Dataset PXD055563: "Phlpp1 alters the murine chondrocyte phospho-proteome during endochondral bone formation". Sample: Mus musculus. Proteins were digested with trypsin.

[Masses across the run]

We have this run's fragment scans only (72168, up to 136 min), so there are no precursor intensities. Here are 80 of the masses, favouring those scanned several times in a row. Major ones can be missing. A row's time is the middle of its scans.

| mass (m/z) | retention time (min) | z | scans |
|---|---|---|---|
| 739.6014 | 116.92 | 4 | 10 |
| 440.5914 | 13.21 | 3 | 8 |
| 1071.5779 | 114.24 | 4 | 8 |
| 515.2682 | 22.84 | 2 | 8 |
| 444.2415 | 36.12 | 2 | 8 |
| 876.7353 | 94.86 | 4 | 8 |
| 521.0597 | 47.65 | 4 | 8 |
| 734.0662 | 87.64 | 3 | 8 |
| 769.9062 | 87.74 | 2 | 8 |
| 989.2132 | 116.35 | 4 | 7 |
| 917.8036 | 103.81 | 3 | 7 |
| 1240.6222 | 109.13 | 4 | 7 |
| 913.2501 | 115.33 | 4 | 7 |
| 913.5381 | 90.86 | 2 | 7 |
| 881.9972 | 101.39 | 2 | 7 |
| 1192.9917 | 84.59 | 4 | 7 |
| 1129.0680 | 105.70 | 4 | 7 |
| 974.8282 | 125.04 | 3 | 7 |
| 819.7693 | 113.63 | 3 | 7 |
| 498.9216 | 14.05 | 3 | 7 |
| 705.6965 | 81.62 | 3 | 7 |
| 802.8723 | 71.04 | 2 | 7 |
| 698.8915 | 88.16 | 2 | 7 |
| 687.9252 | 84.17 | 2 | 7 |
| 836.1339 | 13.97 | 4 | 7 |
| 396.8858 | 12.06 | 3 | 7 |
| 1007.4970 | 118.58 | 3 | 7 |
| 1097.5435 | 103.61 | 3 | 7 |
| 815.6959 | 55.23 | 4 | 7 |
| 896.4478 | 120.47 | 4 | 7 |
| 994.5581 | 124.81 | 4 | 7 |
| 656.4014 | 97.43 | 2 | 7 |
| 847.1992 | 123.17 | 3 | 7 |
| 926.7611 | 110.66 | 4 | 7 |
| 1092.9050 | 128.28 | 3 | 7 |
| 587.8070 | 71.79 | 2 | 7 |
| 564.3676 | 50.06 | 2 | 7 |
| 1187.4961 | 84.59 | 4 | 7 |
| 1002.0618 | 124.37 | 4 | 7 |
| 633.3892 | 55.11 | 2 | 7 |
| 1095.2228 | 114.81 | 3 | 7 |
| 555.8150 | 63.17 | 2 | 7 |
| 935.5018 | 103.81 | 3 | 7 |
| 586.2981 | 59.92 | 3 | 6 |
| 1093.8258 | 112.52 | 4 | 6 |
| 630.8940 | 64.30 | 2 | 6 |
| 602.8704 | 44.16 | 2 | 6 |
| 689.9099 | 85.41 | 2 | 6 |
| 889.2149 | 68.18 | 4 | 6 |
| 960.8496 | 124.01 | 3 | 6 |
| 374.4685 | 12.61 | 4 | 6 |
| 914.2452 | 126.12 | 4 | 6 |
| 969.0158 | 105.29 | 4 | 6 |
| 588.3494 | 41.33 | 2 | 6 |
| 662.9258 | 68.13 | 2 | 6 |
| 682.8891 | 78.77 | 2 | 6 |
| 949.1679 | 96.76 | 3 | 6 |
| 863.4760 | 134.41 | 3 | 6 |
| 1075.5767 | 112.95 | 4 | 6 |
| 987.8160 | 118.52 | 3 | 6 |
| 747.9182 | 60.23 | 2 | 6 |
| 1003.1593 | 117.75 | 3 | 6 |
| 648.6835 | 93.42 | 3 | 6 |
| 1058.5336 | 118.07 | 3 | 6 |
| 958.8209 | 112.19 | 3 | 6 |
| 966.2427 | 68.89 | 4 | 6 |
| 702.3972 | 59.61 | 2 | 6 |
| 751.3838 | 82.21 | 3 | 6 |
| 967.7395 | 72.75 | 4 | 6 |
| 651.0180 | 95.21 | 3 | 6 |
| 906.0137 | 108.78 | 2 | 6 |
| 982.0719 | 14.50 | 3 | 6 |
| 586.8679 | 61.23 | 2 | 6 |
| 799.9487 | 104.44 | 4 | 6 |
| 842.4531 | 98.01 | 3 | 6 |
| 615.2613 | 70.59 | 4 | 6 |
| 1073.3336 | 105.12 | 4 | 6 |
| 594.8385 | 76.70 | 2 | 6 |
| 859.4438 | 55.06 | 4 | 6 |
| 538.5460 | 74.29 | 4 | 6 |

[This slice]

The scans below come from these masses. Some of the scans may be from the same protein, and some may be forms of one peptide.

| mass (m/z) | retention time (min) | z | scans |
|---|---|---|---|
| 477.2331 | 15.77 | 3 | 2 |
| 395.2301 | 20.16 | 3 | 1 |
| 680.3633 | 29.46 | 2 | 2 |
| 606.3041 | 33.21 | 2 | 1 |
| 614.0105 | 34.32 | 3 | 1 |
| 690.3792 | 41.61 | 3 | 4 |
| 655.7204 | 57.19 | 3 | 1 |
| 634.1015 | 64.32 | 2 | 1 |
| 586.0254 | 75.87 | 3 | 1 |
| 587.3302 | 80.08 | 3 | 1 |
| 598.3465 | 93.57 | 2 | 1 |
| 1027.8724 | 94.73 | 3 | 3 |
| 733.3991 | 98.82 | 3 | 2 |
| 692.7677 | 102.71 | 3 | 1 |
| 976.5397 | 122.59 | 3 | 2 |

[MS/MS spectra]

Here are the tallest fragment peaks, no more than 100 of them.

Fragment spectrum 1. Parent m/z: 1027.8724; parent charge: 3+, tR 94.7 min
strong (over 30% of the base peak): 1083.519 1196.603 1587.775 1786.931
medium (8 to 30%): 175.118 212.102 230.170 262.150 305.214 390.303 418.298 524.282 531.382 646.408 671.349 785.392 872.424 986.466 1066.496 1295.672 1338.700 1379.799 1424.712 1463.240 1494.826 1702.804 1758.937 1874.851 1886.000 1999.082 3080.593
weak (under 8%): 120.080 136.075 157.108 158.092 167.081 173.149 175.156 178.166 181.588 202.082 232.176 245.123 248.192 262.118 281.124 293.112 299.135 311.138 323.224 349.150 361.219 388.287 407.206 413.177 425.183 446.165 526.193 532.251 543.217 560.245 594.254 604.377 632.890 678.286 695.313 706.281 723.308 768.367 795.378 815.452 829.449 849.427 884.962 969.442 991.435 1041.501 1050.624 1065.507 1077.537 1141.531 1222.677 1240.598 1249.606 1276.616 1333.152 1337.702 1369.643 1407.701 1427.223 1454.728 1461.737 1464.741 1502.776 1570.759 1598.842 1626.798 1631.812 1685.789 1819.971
Top candidate: [+304.2071]-IIDK[+304.2071]EGDDYEVLPNSNFYVSR
Certainty: 99%
Fragment assignments: y9 = 1083.519 | b10 = 1786.931 | y13 = 1587.775 | y10 = 1196.603 | b1 = 418.298 | b8 = 1494.826 | b3 = 646.408 | y11 = 1295.672 | b11 = 1886.000 | y14 = 1702.804 | intact tag = 305.214 | y1 = 175.118 | a1 = 390.303 | a10 = 1758.937 | y16 = 1874.851 | y7 = 872.424 | y8 = 986.466 | b7 = 1379.799 | y9-NH3 = 1066.496 | b12 = 1999.082 | y4 = 524.282 | b2 = 531.382 | y12 = 1424.712 | int. PN = 212.102 | y6 = 785.392 | y5 = 671.349 | y2 = 262.150 | b9++ = 829.449 | Imm-Y = 136.075 | int. PNSN = 413.177 | y8-NH3 = 969.442 | int. PNSNF = 560.245 | y6-NH3 = 768.367 | int. PNS = 299.135 | y3 = 361.219 | int. SNF = 349.150 | y9-H2O = 1065.507 | y2-NH3 = 245.123 | int. PNS-H2O = 281.124 | b6++ = 632.890 | int. NS = 202.082 | b10-H2O++ = 884.962 | int. NFY = 425.183 | y14-NH3 = 1685.789 | Imm-F = 120.080 | y13-NH3 = 1570.759 | y1-H2O = 157.108 | int. YE = 293.112 | b5++ = 604.377 | int. PNSNFY = 723.308 | int. FY = 311.138 | y1-NH3 = 158.092 | int. NF = 262.118

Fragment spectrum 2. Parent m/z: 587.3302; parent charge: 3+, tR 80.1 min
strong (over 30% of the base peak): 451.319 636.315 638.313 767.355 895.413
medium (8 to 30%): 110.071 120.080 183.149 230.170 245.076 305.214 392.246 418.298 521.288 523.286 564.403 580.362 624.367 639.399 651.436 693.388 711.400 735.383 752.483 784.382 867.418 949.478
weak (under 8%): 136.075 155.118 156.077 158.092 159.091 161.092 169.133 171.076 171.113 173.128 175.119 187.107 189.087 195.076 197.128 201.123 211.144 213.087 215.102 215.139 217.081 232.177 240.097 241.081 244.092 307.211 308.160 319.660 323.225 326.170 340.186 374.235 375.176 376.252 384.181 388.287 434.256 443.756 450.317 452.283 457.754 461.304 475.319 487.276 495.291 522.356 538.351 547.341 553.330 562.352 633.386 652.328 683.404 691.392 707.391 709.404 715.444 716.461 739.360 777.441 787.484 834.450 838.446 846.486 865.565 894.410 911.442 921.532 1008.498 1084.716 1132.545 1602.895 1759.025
Top candidate: [+304.2071]-SMDEQLTSLK[+304.2071]
Certainty: 99%
Fragment assignments: y1 = 451.319 | b5 = 895.413 | b3 = 638.313 | b4 = 767.355 | y2 = 564.403 | y4 = 752.483 | y3 = 651.436 | b2 = 523.286 | intact tag = 305.214 | b1 = 392.246 | a5 = 867.418 | int. DE = 245.076 | y7-NH3++ = 553.330 | a4 = 739.360 | int. LT-H2O = 197.128 | int. SL-CO = 173.128 | b6 = 1008.498 | int. TS-H2O = 171.076 | int. LT = 215.139 | int. SL = 201.123 | a2 = 495.291 | y5 = 865.565 | int. TS-CO = 161.092 | int. TS = 189.087 | int. DE-CO = 217.081
Likely also present: [+304.2071]-ESDVVDVMEK[+304.2071] (3+, m/z 586.99): b2 = 521.288 | y2 = 580.362 | b3 = 636.315 | y3 = 711.400 | b4 = 735.383 | b5 = 834.450 | b6 = 949.478

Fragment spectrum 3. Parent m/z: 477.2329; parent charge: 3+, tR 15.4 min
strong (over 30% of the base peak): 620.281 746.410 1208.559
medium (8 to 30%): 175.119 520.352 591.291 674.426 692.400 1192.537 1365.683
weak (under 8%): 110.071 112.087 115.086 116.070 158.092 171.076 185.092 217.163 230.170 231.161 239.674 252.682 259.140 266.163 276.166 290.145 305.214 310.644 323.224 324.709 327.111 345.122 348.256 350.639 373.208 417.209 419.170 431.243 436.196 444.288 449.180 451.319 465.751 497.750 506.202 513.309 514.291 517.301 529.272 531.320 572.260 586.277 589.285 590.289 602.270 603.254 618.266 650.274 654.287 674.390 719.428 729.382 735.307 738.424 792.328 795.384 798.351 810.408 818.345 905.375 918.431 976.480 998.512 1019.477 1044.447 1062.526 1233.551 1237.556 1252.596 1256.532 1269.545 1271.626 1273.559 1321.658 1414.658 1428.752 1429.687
Top candidate: [+304.2071]-RSM[+15.9949]DPSC[+57.0215]TR
Certainty: 99%
Fragment assignments: y5 = 620.281 | b4-CH4SO = 746.410 | y1 = 175.119 | a2 = 520.352 | b4 = 810.408 | b2-NH3 = 531.320 | y5-H2O = 602.270 | y8-CH4SO = 905.375 | y5-NH3 = 603.254 | y1-NH3 = 158.092 | p = 1429.687 | b8-H2O = 1237.556 | y3 = 436.196 | y2-NH3 = 259.140 | y5++ = 310.644 | y2 = 276.166 | y3-NH3 = 419.170 | y6 = 735.307 | intact tag = 305.214 | Imm-R-NH3 = 112.087 | int. PSC[+57.0215]-H2O = 327.111 | b1++ = 231.161 | int. PSC[+57.0215] = 345.122 | y7-CH4SO = 818.345 | y4-NH3 = 506.202 | b6++ = 497.750 | b2-NH3++ = 266.163 | b6-H2O = 976.480

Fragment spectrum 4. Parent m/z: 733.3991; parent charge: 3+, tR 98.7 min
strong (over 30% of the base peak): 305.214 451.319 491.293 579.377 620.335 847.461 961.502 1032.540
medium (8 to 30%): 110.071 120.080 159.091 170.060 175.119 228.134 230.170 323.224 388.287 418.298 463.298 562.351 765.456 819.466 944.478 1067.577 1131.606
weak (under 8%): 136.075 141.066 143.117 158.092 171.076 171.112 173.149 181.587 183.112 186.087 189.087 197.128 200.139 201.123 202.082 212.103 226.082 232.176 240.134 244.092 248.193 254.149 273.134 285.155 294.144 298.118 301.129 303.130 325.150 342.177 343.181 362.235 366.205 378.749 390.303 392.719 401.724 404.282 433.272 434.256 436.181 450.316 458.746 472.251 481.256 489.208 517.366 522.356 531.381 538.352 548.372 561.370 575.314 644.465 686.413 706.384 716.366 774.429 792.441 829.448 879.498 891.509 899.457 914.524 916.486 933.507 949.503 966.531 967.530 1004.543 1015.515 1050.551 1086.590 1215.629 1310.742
Top candidate: [+304.2071]-WENLNAVTSNWQK[+304.2071]
Certainty: 99%
Fragment assignments: b6 = 1032.540 | y1 = 451.319 | b4 = 847.461 | y2 = 579.377 | b2 = 620.335 | b5 = 961.502 | b1 = 491.293 | intact tag = 305.214 | Imm-W = 159.091 | y2-NH3 = 562.351 | y3 = 765.456 | a4 = 819.466 | b7 = 1131.606 | a1 = 463.298 | int. NL = 228.134 | b5-NH3 = 944.478 | y6 = 1067.577 | int. NA = 186.087 | b6-NH3 = 1015.515 | y4 = 879.498 | y6-NH3 = 1050.551 | a6 = 1004.543 | int. VT = 201.123 | y2-H2O = 561.370 | a3 = 706.384 | int. NA-CO = 158.092 | int. NW-CO = 273.134 | int. VT-H2O = 183.112 | int. AV-CO = 143.117 | a5 = 933.507 | int. EN-H2O = 226.082 | int. EN = 244.092 | b3-H2O = 716.366 | int. AV = 171.112 | y5-NH3 = 949.503 | int. TS = 189.087 | int. TS-H2O = 171.076 | y5 13C = 967.530 | y5 = 966.531 | int. TSNW = 489.208 | b4-H2O = 829.448 | y7-NH3++ = 575.314 | int. NAV = 285.155 | int. NW = 301.129 | b8-NH3 = 1215.629 | int. SN = 202.082 | int. TSN = 303.130 | int. NLN = 342.177 | int. NL-CO = 200.139

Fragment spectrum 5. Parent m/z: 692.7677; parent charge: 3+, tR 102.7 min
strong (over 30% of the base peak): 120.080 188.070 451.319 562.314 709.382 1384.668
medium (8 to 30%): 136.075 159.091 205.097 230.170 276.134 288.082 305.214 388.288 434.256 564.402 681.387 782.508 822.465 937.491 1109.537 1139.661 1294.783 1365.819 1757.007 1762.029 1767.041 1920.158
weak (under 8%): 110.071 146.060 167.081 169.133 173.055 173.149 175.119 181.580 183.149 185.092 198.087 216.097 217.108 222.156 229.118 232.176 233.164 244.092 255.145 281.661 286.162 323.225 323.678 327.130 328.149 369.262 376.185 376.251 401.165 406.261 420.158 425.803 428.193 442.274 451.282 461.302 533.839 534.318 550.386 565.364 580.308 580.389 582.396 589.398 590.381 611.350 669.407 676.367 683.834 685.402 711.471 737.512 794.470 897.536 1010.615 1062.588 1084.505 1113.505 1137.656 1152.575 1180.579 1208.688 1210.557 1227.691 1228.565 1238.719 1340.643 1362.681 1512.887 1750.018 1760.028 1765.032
Top candidate: [+304.2071]-K[+304.2071]ISELDAFLK[+304.2071]
Certainty: 99%
Fragment assignments: y1 = 451.319 | Imm-F = 120.080 | b6 = 1294.783 | intact tag = 305.214 | b7 = 1365.819 | y4 = 782.508 | y2 = 564.402 | y7 = 1139.661 | b8 = 1512.887 | y3 = 711.471 | b4++ = 533.839 | y5 = 897.536 | b1 = 737.512 | b2++ = 425.803 | b1++ = 369.262 | b5++ = 590.381 | y6 = 1010.615 | y8-H2O = 1208.688

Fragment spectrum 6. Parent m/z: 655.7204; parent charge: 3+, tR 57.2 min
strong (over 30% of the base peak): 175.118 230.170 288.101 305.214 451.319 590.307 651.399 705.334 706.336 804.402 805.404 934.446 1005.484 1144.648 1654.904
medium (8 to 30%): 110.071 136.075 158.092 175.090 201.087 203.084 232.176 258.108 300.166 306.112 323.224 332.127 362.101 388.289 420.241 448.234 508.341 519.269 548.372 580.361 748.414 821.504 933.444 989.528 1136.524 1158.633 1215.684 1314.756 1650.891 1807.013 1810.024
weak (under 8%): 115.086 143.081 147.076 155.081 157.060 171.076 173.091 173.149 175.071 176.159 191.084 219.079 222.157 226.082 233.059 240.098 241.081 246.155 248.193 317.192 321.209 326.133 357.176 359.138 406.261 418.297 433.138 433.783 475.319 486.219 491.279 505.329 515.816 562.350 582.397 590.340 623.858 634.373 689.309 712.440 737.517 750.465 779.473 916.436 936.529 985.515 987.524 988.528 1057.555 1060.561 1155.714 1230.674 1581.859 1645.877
Top candidate: [+304.2071]-K[+304.2071]EYDAVAEK[+304.2071]
Certainty: 99%
Fragment assignments: b4 = 1144.648 | y1 = 451.319 | intact tag = 305.214 | y3 = 651.399 | b5 = 1215.684 | y5 = 821.504 | y2 = 580.361 | b6 = 1314.756 | Imm-Y = 136.075 | y3-NH3 = 634.373 | y6 = 936.529 | b2++ = 433.783 | y4 = 750.465 | b1 = 737.517 | y2-H2O = 562.350

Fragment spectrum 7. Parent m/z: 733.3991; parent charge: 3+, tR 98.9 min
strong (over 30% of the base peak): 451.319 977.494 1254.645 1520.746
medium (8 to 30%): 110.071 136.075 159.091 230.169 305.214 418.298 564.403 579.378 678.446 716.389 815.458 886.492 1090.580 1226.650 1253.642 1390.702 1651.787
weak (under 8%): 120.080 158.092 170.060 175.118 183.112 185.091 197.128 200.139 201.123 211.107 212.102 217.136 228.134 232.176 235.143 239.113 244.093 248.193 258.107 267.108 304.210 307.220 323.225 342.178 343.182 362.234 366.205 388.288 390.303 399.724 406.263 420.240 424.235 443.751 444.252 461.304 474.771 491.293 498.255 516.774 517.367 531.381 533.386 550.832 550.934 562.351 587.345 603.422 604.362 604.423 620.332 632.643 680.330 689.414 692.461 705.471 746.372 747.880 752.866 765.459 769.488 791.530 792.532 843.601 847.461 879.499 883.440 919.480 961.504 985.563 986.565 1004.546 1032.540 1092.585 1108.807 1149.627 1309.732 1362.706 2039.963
Same precursor as scan 4 and at about the same time. Shared peaks include scan 4's b2, b4, b5, b6, y1, y2, y3 and y4.
Top candidate: [+304.2071]-WENLNAVTSNWQK[+304.2071]
Certainty: 90%
Fragment assignments: y1 = 451.319 | intact tag = 305.214 | y2 = 579.378 | Imm-W = 159.091 | b5 = 961.504 | b6 = 1032.540 | b1 = 491.293 | b4 = 847.461 | y2-NH3 = 562.351 | b2 = 620.332 | y4 = 879.499 | y7-NH3 = 1149.627 | y3 = 765.459 | a6 = 1004.546
Likely also present: [+304.2071]-TREGNDLYHEMIESGVINLK[+304.2071] (4+, m/z 732.40): y2 = 564.403 | y3 = 678.446 | y4 = 791.530 | b6 = 977.494 | b7 = 1090.580 | b8 = 1253.642 | b9 = 1390.702

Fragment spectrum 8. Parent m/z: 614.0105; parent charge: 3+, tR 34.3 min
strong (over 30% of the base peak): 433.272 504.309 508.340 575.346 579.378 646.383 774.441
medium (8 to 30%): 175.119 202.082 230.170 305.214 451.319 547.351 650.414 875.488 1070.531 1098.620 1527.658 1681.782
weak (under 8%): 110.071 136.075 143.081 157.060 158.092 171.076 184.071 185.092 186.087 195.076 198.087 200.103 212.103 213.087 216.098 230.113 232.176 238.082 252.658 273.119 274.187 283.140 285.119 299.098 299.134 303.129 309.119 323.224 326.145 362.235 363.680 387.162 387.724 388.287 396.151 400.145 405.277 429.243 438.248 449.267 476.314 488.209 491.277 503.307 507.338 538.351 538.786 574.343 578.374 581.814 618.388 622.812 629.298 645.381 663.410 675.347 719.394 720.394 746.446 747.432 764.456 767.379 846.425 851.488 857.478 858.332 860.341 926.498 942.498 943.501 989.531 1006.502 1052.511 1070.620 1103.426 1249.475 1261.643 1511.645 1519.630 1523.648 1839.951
Top candidate: [+304.2071]-QAAAQTNSNAAGK[+304.2071]
Certainty: 99%
Fragment assignments: b3 = 575.346 | b4 = 646.383 | y2 = 508.340 | y3 = 579.378 | b2 = 504.309 | b5 = 774.441 | b1 = 433.272 | y1 = 451.319 | y4 = 650.414 | intact tag = 305.214 | int. NS = 202.082 | b6 = 875.488 | a3 = 547.351 | a4 = 618.388 | b10 = 1261.643 | int. AQ = 200.103 | a5 = 746.446 | int. TN = 216.098 | y5 = 764.456 | int. QT-H2O = 212.103 | b7 = 989.531 | int. SNA = 273.119 | y6 = 851.488 | a2 = 476.314 | a1 = 405.277 | int. NA = 186.087 | b6-H2O = 857.478 | int. NA-CO = 158.092 | int. TNS-H2O = 285.119 | int. TNS = 303.129 | int. NS-H2O = 184.071 | int. AA = 143.081 | int. NSNA = 387.162 | int. QT = 230.113 | y5-NH3 = 747.432 | int. TN-H2O = 198.087

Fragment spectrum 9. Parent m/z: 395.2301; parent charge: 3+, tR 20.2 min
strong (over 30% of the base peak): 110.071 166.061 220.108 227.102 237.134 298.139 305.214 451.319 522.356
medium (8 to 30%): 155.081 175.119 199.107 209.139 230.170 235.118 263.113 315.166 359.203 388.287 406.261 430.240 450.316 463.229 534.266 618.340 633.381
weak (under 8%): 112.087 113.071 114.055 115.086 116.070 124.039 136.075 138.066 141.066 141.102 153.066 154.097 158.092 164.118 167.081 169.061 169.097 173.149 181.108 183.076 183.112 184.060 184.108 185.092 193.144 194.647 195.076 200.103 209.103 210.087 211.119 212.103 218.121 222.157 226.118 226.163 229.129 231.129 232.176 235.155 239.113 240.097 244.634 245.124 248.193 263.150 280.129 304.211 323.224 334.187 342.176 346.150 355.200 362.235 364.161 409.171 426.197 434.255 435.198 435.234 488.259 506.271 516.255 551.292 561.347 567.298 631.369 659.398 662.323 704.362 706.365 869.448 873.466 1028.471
Top candidate: VHPEAQAK[+304.2071]
Certainty: 98%
Fragment assignments: y1 = 451.319 | b2 = 237.134 | Imm-H = 110.071 | int. PEA = 298.139 | intact tag = 305.214 | y2 = 522.356 | b4 = 463.229 | b5 = 534.266 | a2 = 209.139 | int. HPE-H2O = 346.150 | int. PEA-H2O = 280.129 | int. PEAQ = 426.197 | b3 = 334.187 | a4 = 435.234 | a5 = 506.271 | b6 = 662.323 | y1++ = 226.163 | int. HPE = 364.161 | int. HPEA = 435.198 | b5-H2O = 516.255

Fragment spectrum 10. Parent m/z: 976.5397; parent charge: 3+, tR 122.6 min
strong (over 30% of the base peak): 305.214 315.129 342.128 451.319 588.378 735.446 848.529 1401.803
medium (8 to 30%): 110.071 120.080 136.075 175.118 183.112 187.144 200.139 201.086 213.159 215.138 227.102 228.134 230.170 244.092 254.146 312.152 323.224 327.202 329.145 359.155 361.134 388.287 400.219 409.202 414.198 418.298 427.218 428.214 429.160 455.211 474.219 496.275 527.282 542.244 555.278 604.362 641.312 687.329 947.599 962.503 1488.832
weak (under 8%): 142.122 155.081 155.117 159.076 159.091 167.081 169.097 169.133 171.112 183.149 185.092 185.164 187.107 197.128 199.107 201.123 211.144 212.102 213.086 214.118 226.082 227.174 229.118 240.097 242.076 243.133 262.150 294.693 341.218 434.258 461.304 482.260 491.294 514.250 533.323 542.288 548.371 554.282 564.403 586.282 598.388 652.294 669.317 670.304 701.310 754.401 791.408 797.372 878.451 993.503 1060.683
Top candidate: LTGSDVNLVAENLLSPEDIVLFHK[+304.2071]
Certainty: 90%
Fragment assignments: y1 = 451.319 | y2 = 588.378 | y3 = 735.446 | y9 = 1401.803 | int. PED = 342.128 | intact tag = 305.214 | y4 = 848.529 | int. AEN = 315.129 | y5 = 947.599 | int. NL = 228.134 | Imm-H = 110.071 | Imm-F = 120.080 | int. PEDI = 455.211 | int. NL-CO = 200.139 | y10 = 1488.832 | int. TGSD = 361.134 | int. EN = 244.092 | int. SPED = 429.160 | int. AENL = 428.214 | int. AE = 201.086 | int. LS-H2O = 183.112 | int. VNL = 327.202 | b2 = 215.138 | b7 = 687.329 | int. LSPE = 427.218 | b3-H2O = 254.146 | int. VAEN = 414.198 | int. GSDV = 359.155 | a2 = 187.144 | b5 = 474.219 | b6-H2O = 555.278 | int. DVN = 329.145 | int. PE = 227.102 | int. LV = 213.159 | int. EN-H2O = 226.082 | b2-H2O = 197.128 | y2++ = 294.693 | int. TG = 159.076 | int. LS = 201.123 | int. DI = 229.118 | int. VN = 214.118 | int. NLL = 341.218 | y6 = 1060.683 | b7-H2O = 669.317 | int. LL = 227.174 | int. VA = 171.112 | int. LV-CO = 185.164 | b7-NH3 = 670.304 | int. PE-CO = 199.107 | int. SP = 185.092 | int. PEDIV = 554.282 | int. SP-H2O = 167.081

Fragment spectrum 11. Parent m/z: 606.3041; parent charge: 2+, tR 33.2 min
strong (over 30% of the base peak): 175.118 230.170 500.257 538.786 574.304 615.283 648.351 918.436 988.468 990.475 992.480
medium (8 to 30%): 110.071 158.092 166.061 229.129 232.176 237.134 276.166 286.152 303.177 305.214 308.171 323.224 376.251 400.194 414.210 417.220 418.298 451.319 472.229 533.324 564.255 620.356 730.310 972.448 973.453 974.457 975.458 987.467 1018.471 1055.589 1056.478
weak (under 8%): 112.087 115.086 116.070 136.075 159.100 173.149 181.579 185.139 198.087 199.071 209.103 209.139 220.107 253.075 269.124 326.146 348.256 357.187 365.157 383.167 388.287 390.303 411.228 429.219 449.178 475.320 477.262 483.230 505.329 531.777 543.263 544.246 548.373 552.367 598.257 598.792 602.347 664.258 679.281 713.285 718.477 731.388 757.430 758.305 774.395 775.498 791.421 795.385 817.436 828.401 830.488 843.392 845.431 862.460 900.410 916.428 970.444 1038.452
Top candidate: [+304.2071]-LDDM[+15.9949]NQR
Certainty: 99%
Fragment assignments: y4-CH4SO = 500.257 | p-CH4SO++ = 574.304 | y5-CH4SO = 615.283 | b3 = 648.351 | y1 = 175.118 | b2 = 533.324 | intact tag = 305.214 | y2-NH3 = 286.152 | b1 = 418.298 | y3 = 417.220 | a3 = 620.356 | y3-NH3 = 400.194 | y1-NH3 = 158.092 | y6-CH4SO = 730.310 | y4 = 564.255 | y2 = 303.177 | a1 = 390.303 | b5-CH4SO = 845.431 | b4-CH4SO = 731.388 | y5 = 679.281 | a2 = 505.329 | Imm-R-NH3 = 112.087 | b4 = 795.385

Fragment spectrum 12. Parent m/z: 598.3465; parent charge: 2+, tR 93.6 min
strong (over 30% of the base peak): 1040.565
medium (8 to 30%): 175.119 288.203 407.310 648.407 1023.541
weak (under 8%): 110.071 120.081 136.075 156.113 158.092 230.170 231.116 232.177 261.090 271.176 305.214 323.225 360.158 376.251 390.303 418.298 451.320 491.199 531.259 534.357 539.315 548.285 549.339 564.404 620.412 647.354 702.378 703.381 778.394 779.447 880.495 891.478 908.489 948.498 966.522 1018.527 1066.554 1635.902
Top candidate: [+304.2071]-LMVMEIR
Certainty: 99%
Fragment assignments: y2 = 288.203 | y1 = 175.119 | b3 = 648.407 | b2 = 549.339 | b1 = 418.298 | b5 = 908.489 | b4 = 779.447 | intact tag = 305.214 | y6 = 778.394 | y2-NH3 = 271.176 | y1-NH3 = 158.092 | a1 = 390.303 | int. MVME = 491.199 | a5 = 880.495 | y4 = 548.285 | a3 = 620.412 | y5 = 647.354 | int. VME = 360.158 | y4-NH3 = 531.259

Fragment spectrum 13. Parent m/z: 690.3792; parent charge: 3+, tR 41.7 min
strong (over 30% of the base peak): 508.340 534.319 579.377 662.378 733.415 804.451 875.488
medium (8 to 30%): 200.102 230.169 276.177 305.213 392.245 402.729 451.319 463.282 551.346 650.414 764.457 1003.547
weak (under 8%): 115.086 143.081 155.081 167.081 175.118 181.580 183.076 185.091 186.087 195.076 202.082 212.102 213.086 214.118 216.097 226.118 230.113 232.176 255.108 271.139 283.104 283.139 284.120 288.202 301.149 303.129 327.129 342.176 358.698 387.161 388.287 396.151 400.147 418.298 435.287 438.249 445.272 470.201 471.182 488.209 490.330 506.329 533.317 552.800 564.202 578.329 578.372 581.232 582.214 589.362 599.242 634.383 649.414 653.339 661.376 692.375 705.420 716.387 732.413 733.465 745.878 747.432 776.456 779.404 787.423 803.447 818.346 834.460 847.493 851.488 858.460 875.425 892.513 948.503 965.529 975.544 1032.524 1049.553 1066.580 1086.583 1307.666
Relative to scan 8, this peptide measures about 229.11 Da heavier. Recurring here: scan 8's y1, y2, y3, y4, y5 and y6. Shifted by that mass: that scan's b1 to 662.378 (b4 here), b2 to 733.415 (b5 here), b3 to 804.451 (b6 here), b4 to 875.488 (b7 here), b5 to 1003.547 (b8 here).
Top candidate: [+304.2071]-SAAQAAAQTNSNAAGK[+304.2071]
Certainty: 99%
Fragment assignments: b4 = 662.378 | b5 = 733.415 | b3 = 534.319 | y2 = 508.340 | b6 = 804.451 | y3 = 579.377 | b7 = 875.488 | b2 = 463.282 | y4 = 650.414 | y1 = 451.319 | b8 = 1003.547 | intact tag = 305.213 | int. AQ = 200.102 | b1 = 392.245 | y5 = 764.457 | y6 = 851.488 | int. NS = 202.082 | a4 = 634.383 | y7 = 965.529 | int. AA = 143.081 | a5 = 705.420 | int. QT-H2O = 212.102 | a6 = 776.456 | a3 = 506.329 | y7-NH3 = 948.503 | int. TN = 216.097 | y8-NH3 = 1049.553 | b2-H2O = 445.272 | int. AAQ = 271.139 | int. QT = 230.113 | y8 = 1066.580 | int. AQT-H2O = 283.139 | int. NA = 186.087 | a2 = 435.287 | int. NSNA = 387.161 | y6-NH3 = 834.460 | int. TNS = 303.129 | b6-NH3 = 787.423 | int. AQT = 301.149 | b9-H2O = 1086.583 | int. AAQA = 342.176 | b5-NH3 = 716.387 | int. AA-CO = 115.086 | y2-H2O = 490.330 | a7 = 847.493 | int. AAA = 214.118 | b7-NH3 = 858.460 | y5-NH3 = 747.432

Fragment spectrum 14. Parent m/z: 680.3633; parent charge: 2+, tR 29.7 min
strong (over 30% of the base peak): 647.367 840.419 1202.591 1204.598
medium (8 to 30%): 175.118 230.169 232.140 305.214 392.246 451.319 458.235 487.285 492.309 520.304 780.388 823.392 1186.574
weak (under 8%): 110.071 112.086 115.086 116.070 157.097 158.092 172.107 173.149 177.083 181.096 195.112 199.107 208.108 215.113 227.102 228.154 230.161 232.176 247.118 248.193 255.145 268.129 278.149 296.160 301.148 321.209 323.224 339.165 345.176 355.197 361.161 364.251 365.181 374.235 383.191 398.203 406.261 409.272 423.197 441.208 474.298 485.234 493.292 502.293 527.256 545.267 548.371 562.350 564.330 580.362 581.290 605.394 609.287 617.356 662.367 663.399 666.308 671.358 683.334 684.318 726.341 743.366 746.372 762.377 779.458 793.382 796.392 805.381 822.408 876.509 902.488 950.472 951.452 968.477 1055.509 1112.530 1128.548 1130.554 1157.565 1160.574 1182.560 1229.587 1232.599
Top candidate: [+304.2071]-SQPPTSPEGR
Certainty: 99%
Fragment assignments: y8 = 840.419 | b2 = 520.304 | y8-NH3 = 823.392 | y2 = 232.140 | b1 = 392.246 | intact tag = 305.214 | y1 = 175.118 | a2 = 492.309 | y4 = 458.235 | int. PPTS = 383.191 | y4-NH3 = 441.208 | y5 = 545.267 | y7 = 743.366 | b2-H2O = 502.293 | y1-NH3 = 158.092 | int. PPT = 296.160 | y9 = 968.477 | int. PPTSPE = 609.287 | a1 = 364.251 | y9-NH3 = 951.452 | y7-NH3 = 726.341 | y8-H2O = 822.408 | b6 = 902.488 | y5-H2O = 527.256 | Imm-R-NH3 = 112.086 | int. PPT-H2O = 278.149 | p-H2O++ = 671.358 | b3 = 617.356 | y2-NH3 = 215.113 | y9-H2O = 950.472

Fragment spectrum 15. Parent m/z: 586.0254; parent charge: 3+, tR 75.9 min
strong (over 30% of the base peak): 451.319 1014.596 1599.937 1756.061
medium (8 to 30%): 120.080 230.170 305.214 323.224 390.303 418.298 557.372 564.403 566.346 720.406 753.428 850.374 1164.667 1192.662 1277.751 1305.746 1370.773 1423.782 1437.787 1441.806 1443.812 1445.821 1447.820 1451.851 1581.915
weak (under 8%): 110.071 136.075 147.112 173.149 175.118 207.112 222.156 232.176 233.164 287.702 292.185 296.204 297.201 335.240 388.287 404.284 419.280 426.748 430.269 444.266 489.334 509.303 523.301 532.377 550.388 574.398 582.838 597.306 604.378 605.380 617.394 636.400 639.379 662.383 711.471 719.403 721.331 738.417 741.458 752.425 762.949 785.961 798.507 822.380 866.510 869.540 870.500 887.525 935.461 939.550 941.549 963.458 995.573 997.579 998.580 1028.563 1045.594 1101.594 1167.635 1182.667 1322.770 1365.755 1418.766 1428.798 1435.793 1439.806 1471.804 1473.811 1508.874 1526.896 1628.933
Top candidate: [+304.2071]-LRPSEASFLK[+304.2071]
Certainty: 99%
Fragment assignments: y1 = 451.319 | p = 1756.061 | b1 = 418.298 | b8 = 1192.662 | intact tag = 305.214 | a9 = 1277.751 | a8 = 1164.667 | b9 = 1305.746 | a1 = 390.303 | Imm-F = 120.080 | y2 = 564.403 | b2-NH3 = 557.372 | y8-H2O++ = 582.838 | b7++ = 523.301 | b5++ = 444.266 | b7 = 1045.594 | b5 = 887.525 | y5 = 869.540 | y3 = 711.471 | y8 = 1182.667 | b2 = 574.398 | b5-NH3 = 870.500 | y4 = 798.507 | b7-NH3 = 1028.563 | y6 = 998.580 | b2++ = 287.702 | b4-NH3 = 741.458

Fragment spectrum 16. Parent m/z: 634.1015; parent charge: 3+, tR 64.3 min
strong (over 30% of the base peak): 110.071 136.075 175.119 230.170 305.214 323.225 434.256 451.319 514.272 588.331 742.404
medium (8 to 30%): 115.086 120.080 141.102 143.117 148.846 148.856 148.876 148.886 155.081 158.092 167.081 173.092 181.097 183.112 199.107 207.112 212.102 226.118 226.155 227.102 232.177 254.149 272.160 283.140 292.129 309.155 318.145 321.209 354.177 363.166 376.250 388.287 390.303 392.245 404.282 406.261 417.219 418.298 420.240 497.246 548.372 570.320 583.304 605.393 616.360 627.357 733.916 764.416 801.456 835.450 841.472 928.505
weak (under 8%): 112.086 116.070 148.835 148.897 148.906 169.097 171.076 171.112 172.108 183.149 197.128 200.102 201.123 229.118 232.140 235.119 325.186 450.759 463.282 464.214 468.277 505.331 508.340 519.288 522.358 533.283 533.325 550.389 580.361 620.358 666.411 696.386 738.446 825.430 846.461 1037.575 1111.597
Top candidate: no reliable match

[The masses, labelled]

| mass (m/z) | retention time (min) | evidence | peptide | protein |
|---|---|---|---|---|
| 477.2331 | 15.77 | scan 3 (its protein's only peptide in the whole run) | [+304.2071]-RSM[+15.9949]DPSC[+57.0215]TR | Myadm (rests on one peptide) |
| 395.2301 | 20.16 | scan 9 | VHPEAQAK[+304.2071] | Psme1 |
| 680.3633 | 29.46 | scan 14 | [+304.2071]-SQPPTSPEGR | Utrn |
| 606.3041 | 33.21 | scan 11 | [+304.2071]-LDDM[+15.9949]NQR | Utrn |
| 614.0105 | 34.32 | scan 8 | [+304.2071]-QAAAQTNSNAAGK[+304.2071] | Serbp1 |
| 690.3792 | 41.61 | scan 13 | [+304.2071]-SAAQAAAQTNSNAAGK[+304.2071] | Serbp1 |
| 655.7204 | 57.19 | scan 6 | [+304.2071]-K[+304.2071]EYDAVAEK[+304.2071] | Smc4 |
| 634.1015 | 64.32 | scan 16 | unlabelled | - |
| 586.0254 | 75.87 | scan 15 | [+304.2071]-LRPSEASFLK[+304.2071] | Utrn |
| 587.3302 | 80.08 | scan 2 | [+304.2071]-SMDEQLTSLK[+304.2071] | Utrn |
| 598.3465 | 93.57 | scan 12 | [+304.2071]-LMVMEIR | Psme1 |
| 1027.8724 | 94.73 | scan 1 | [+304.2071]-IIDK[+304.2071]EGDDYEVLPNSNFYVSR | Smc4 |
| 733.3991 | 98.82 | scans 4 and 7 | [+304.2071]-WENLNAVTSNWQK[+304.2071] | Utrn |
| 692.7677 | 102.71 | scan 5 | [+304.2071]-K[+304.2071]ISELDAFLK[+304.2071] | Psme1 |
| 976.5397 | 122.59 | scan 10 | LTGSDVNLVAENLLSPEDIVLFHK[+304.2071] | Ldlr |

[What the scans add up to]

- Scans 1 and 6: 2 peptides of Structural maintenance of chromosomes protein 4 (Smc4, Q8CG47). These scans cover residues 165-185 and 866-874 of its 1286 residues.
- Scans 2, 4, 7, 11, 14 and 15: 5 peptides of Utrophin (Utrn, E9Q6R7). These scans cover residues 1400-1409, 1513-1522, 2046-2055, 2531-2537 and 2670-2682 of its 3430 residues.
- Scans 5, 9 and 12: 3 peptides of Proteasome activator complex subunit 1 (Psme1, P97371). These scans cover residues 6-13, 36-45 and 214-220 of its 249 residues.
- Scans 8 and 13: 2 peptides of SERPINE1 mRNA-binding protein 1 (Serbp1, Q9CY58). These scans cover residues 53-68 of its 407 residues.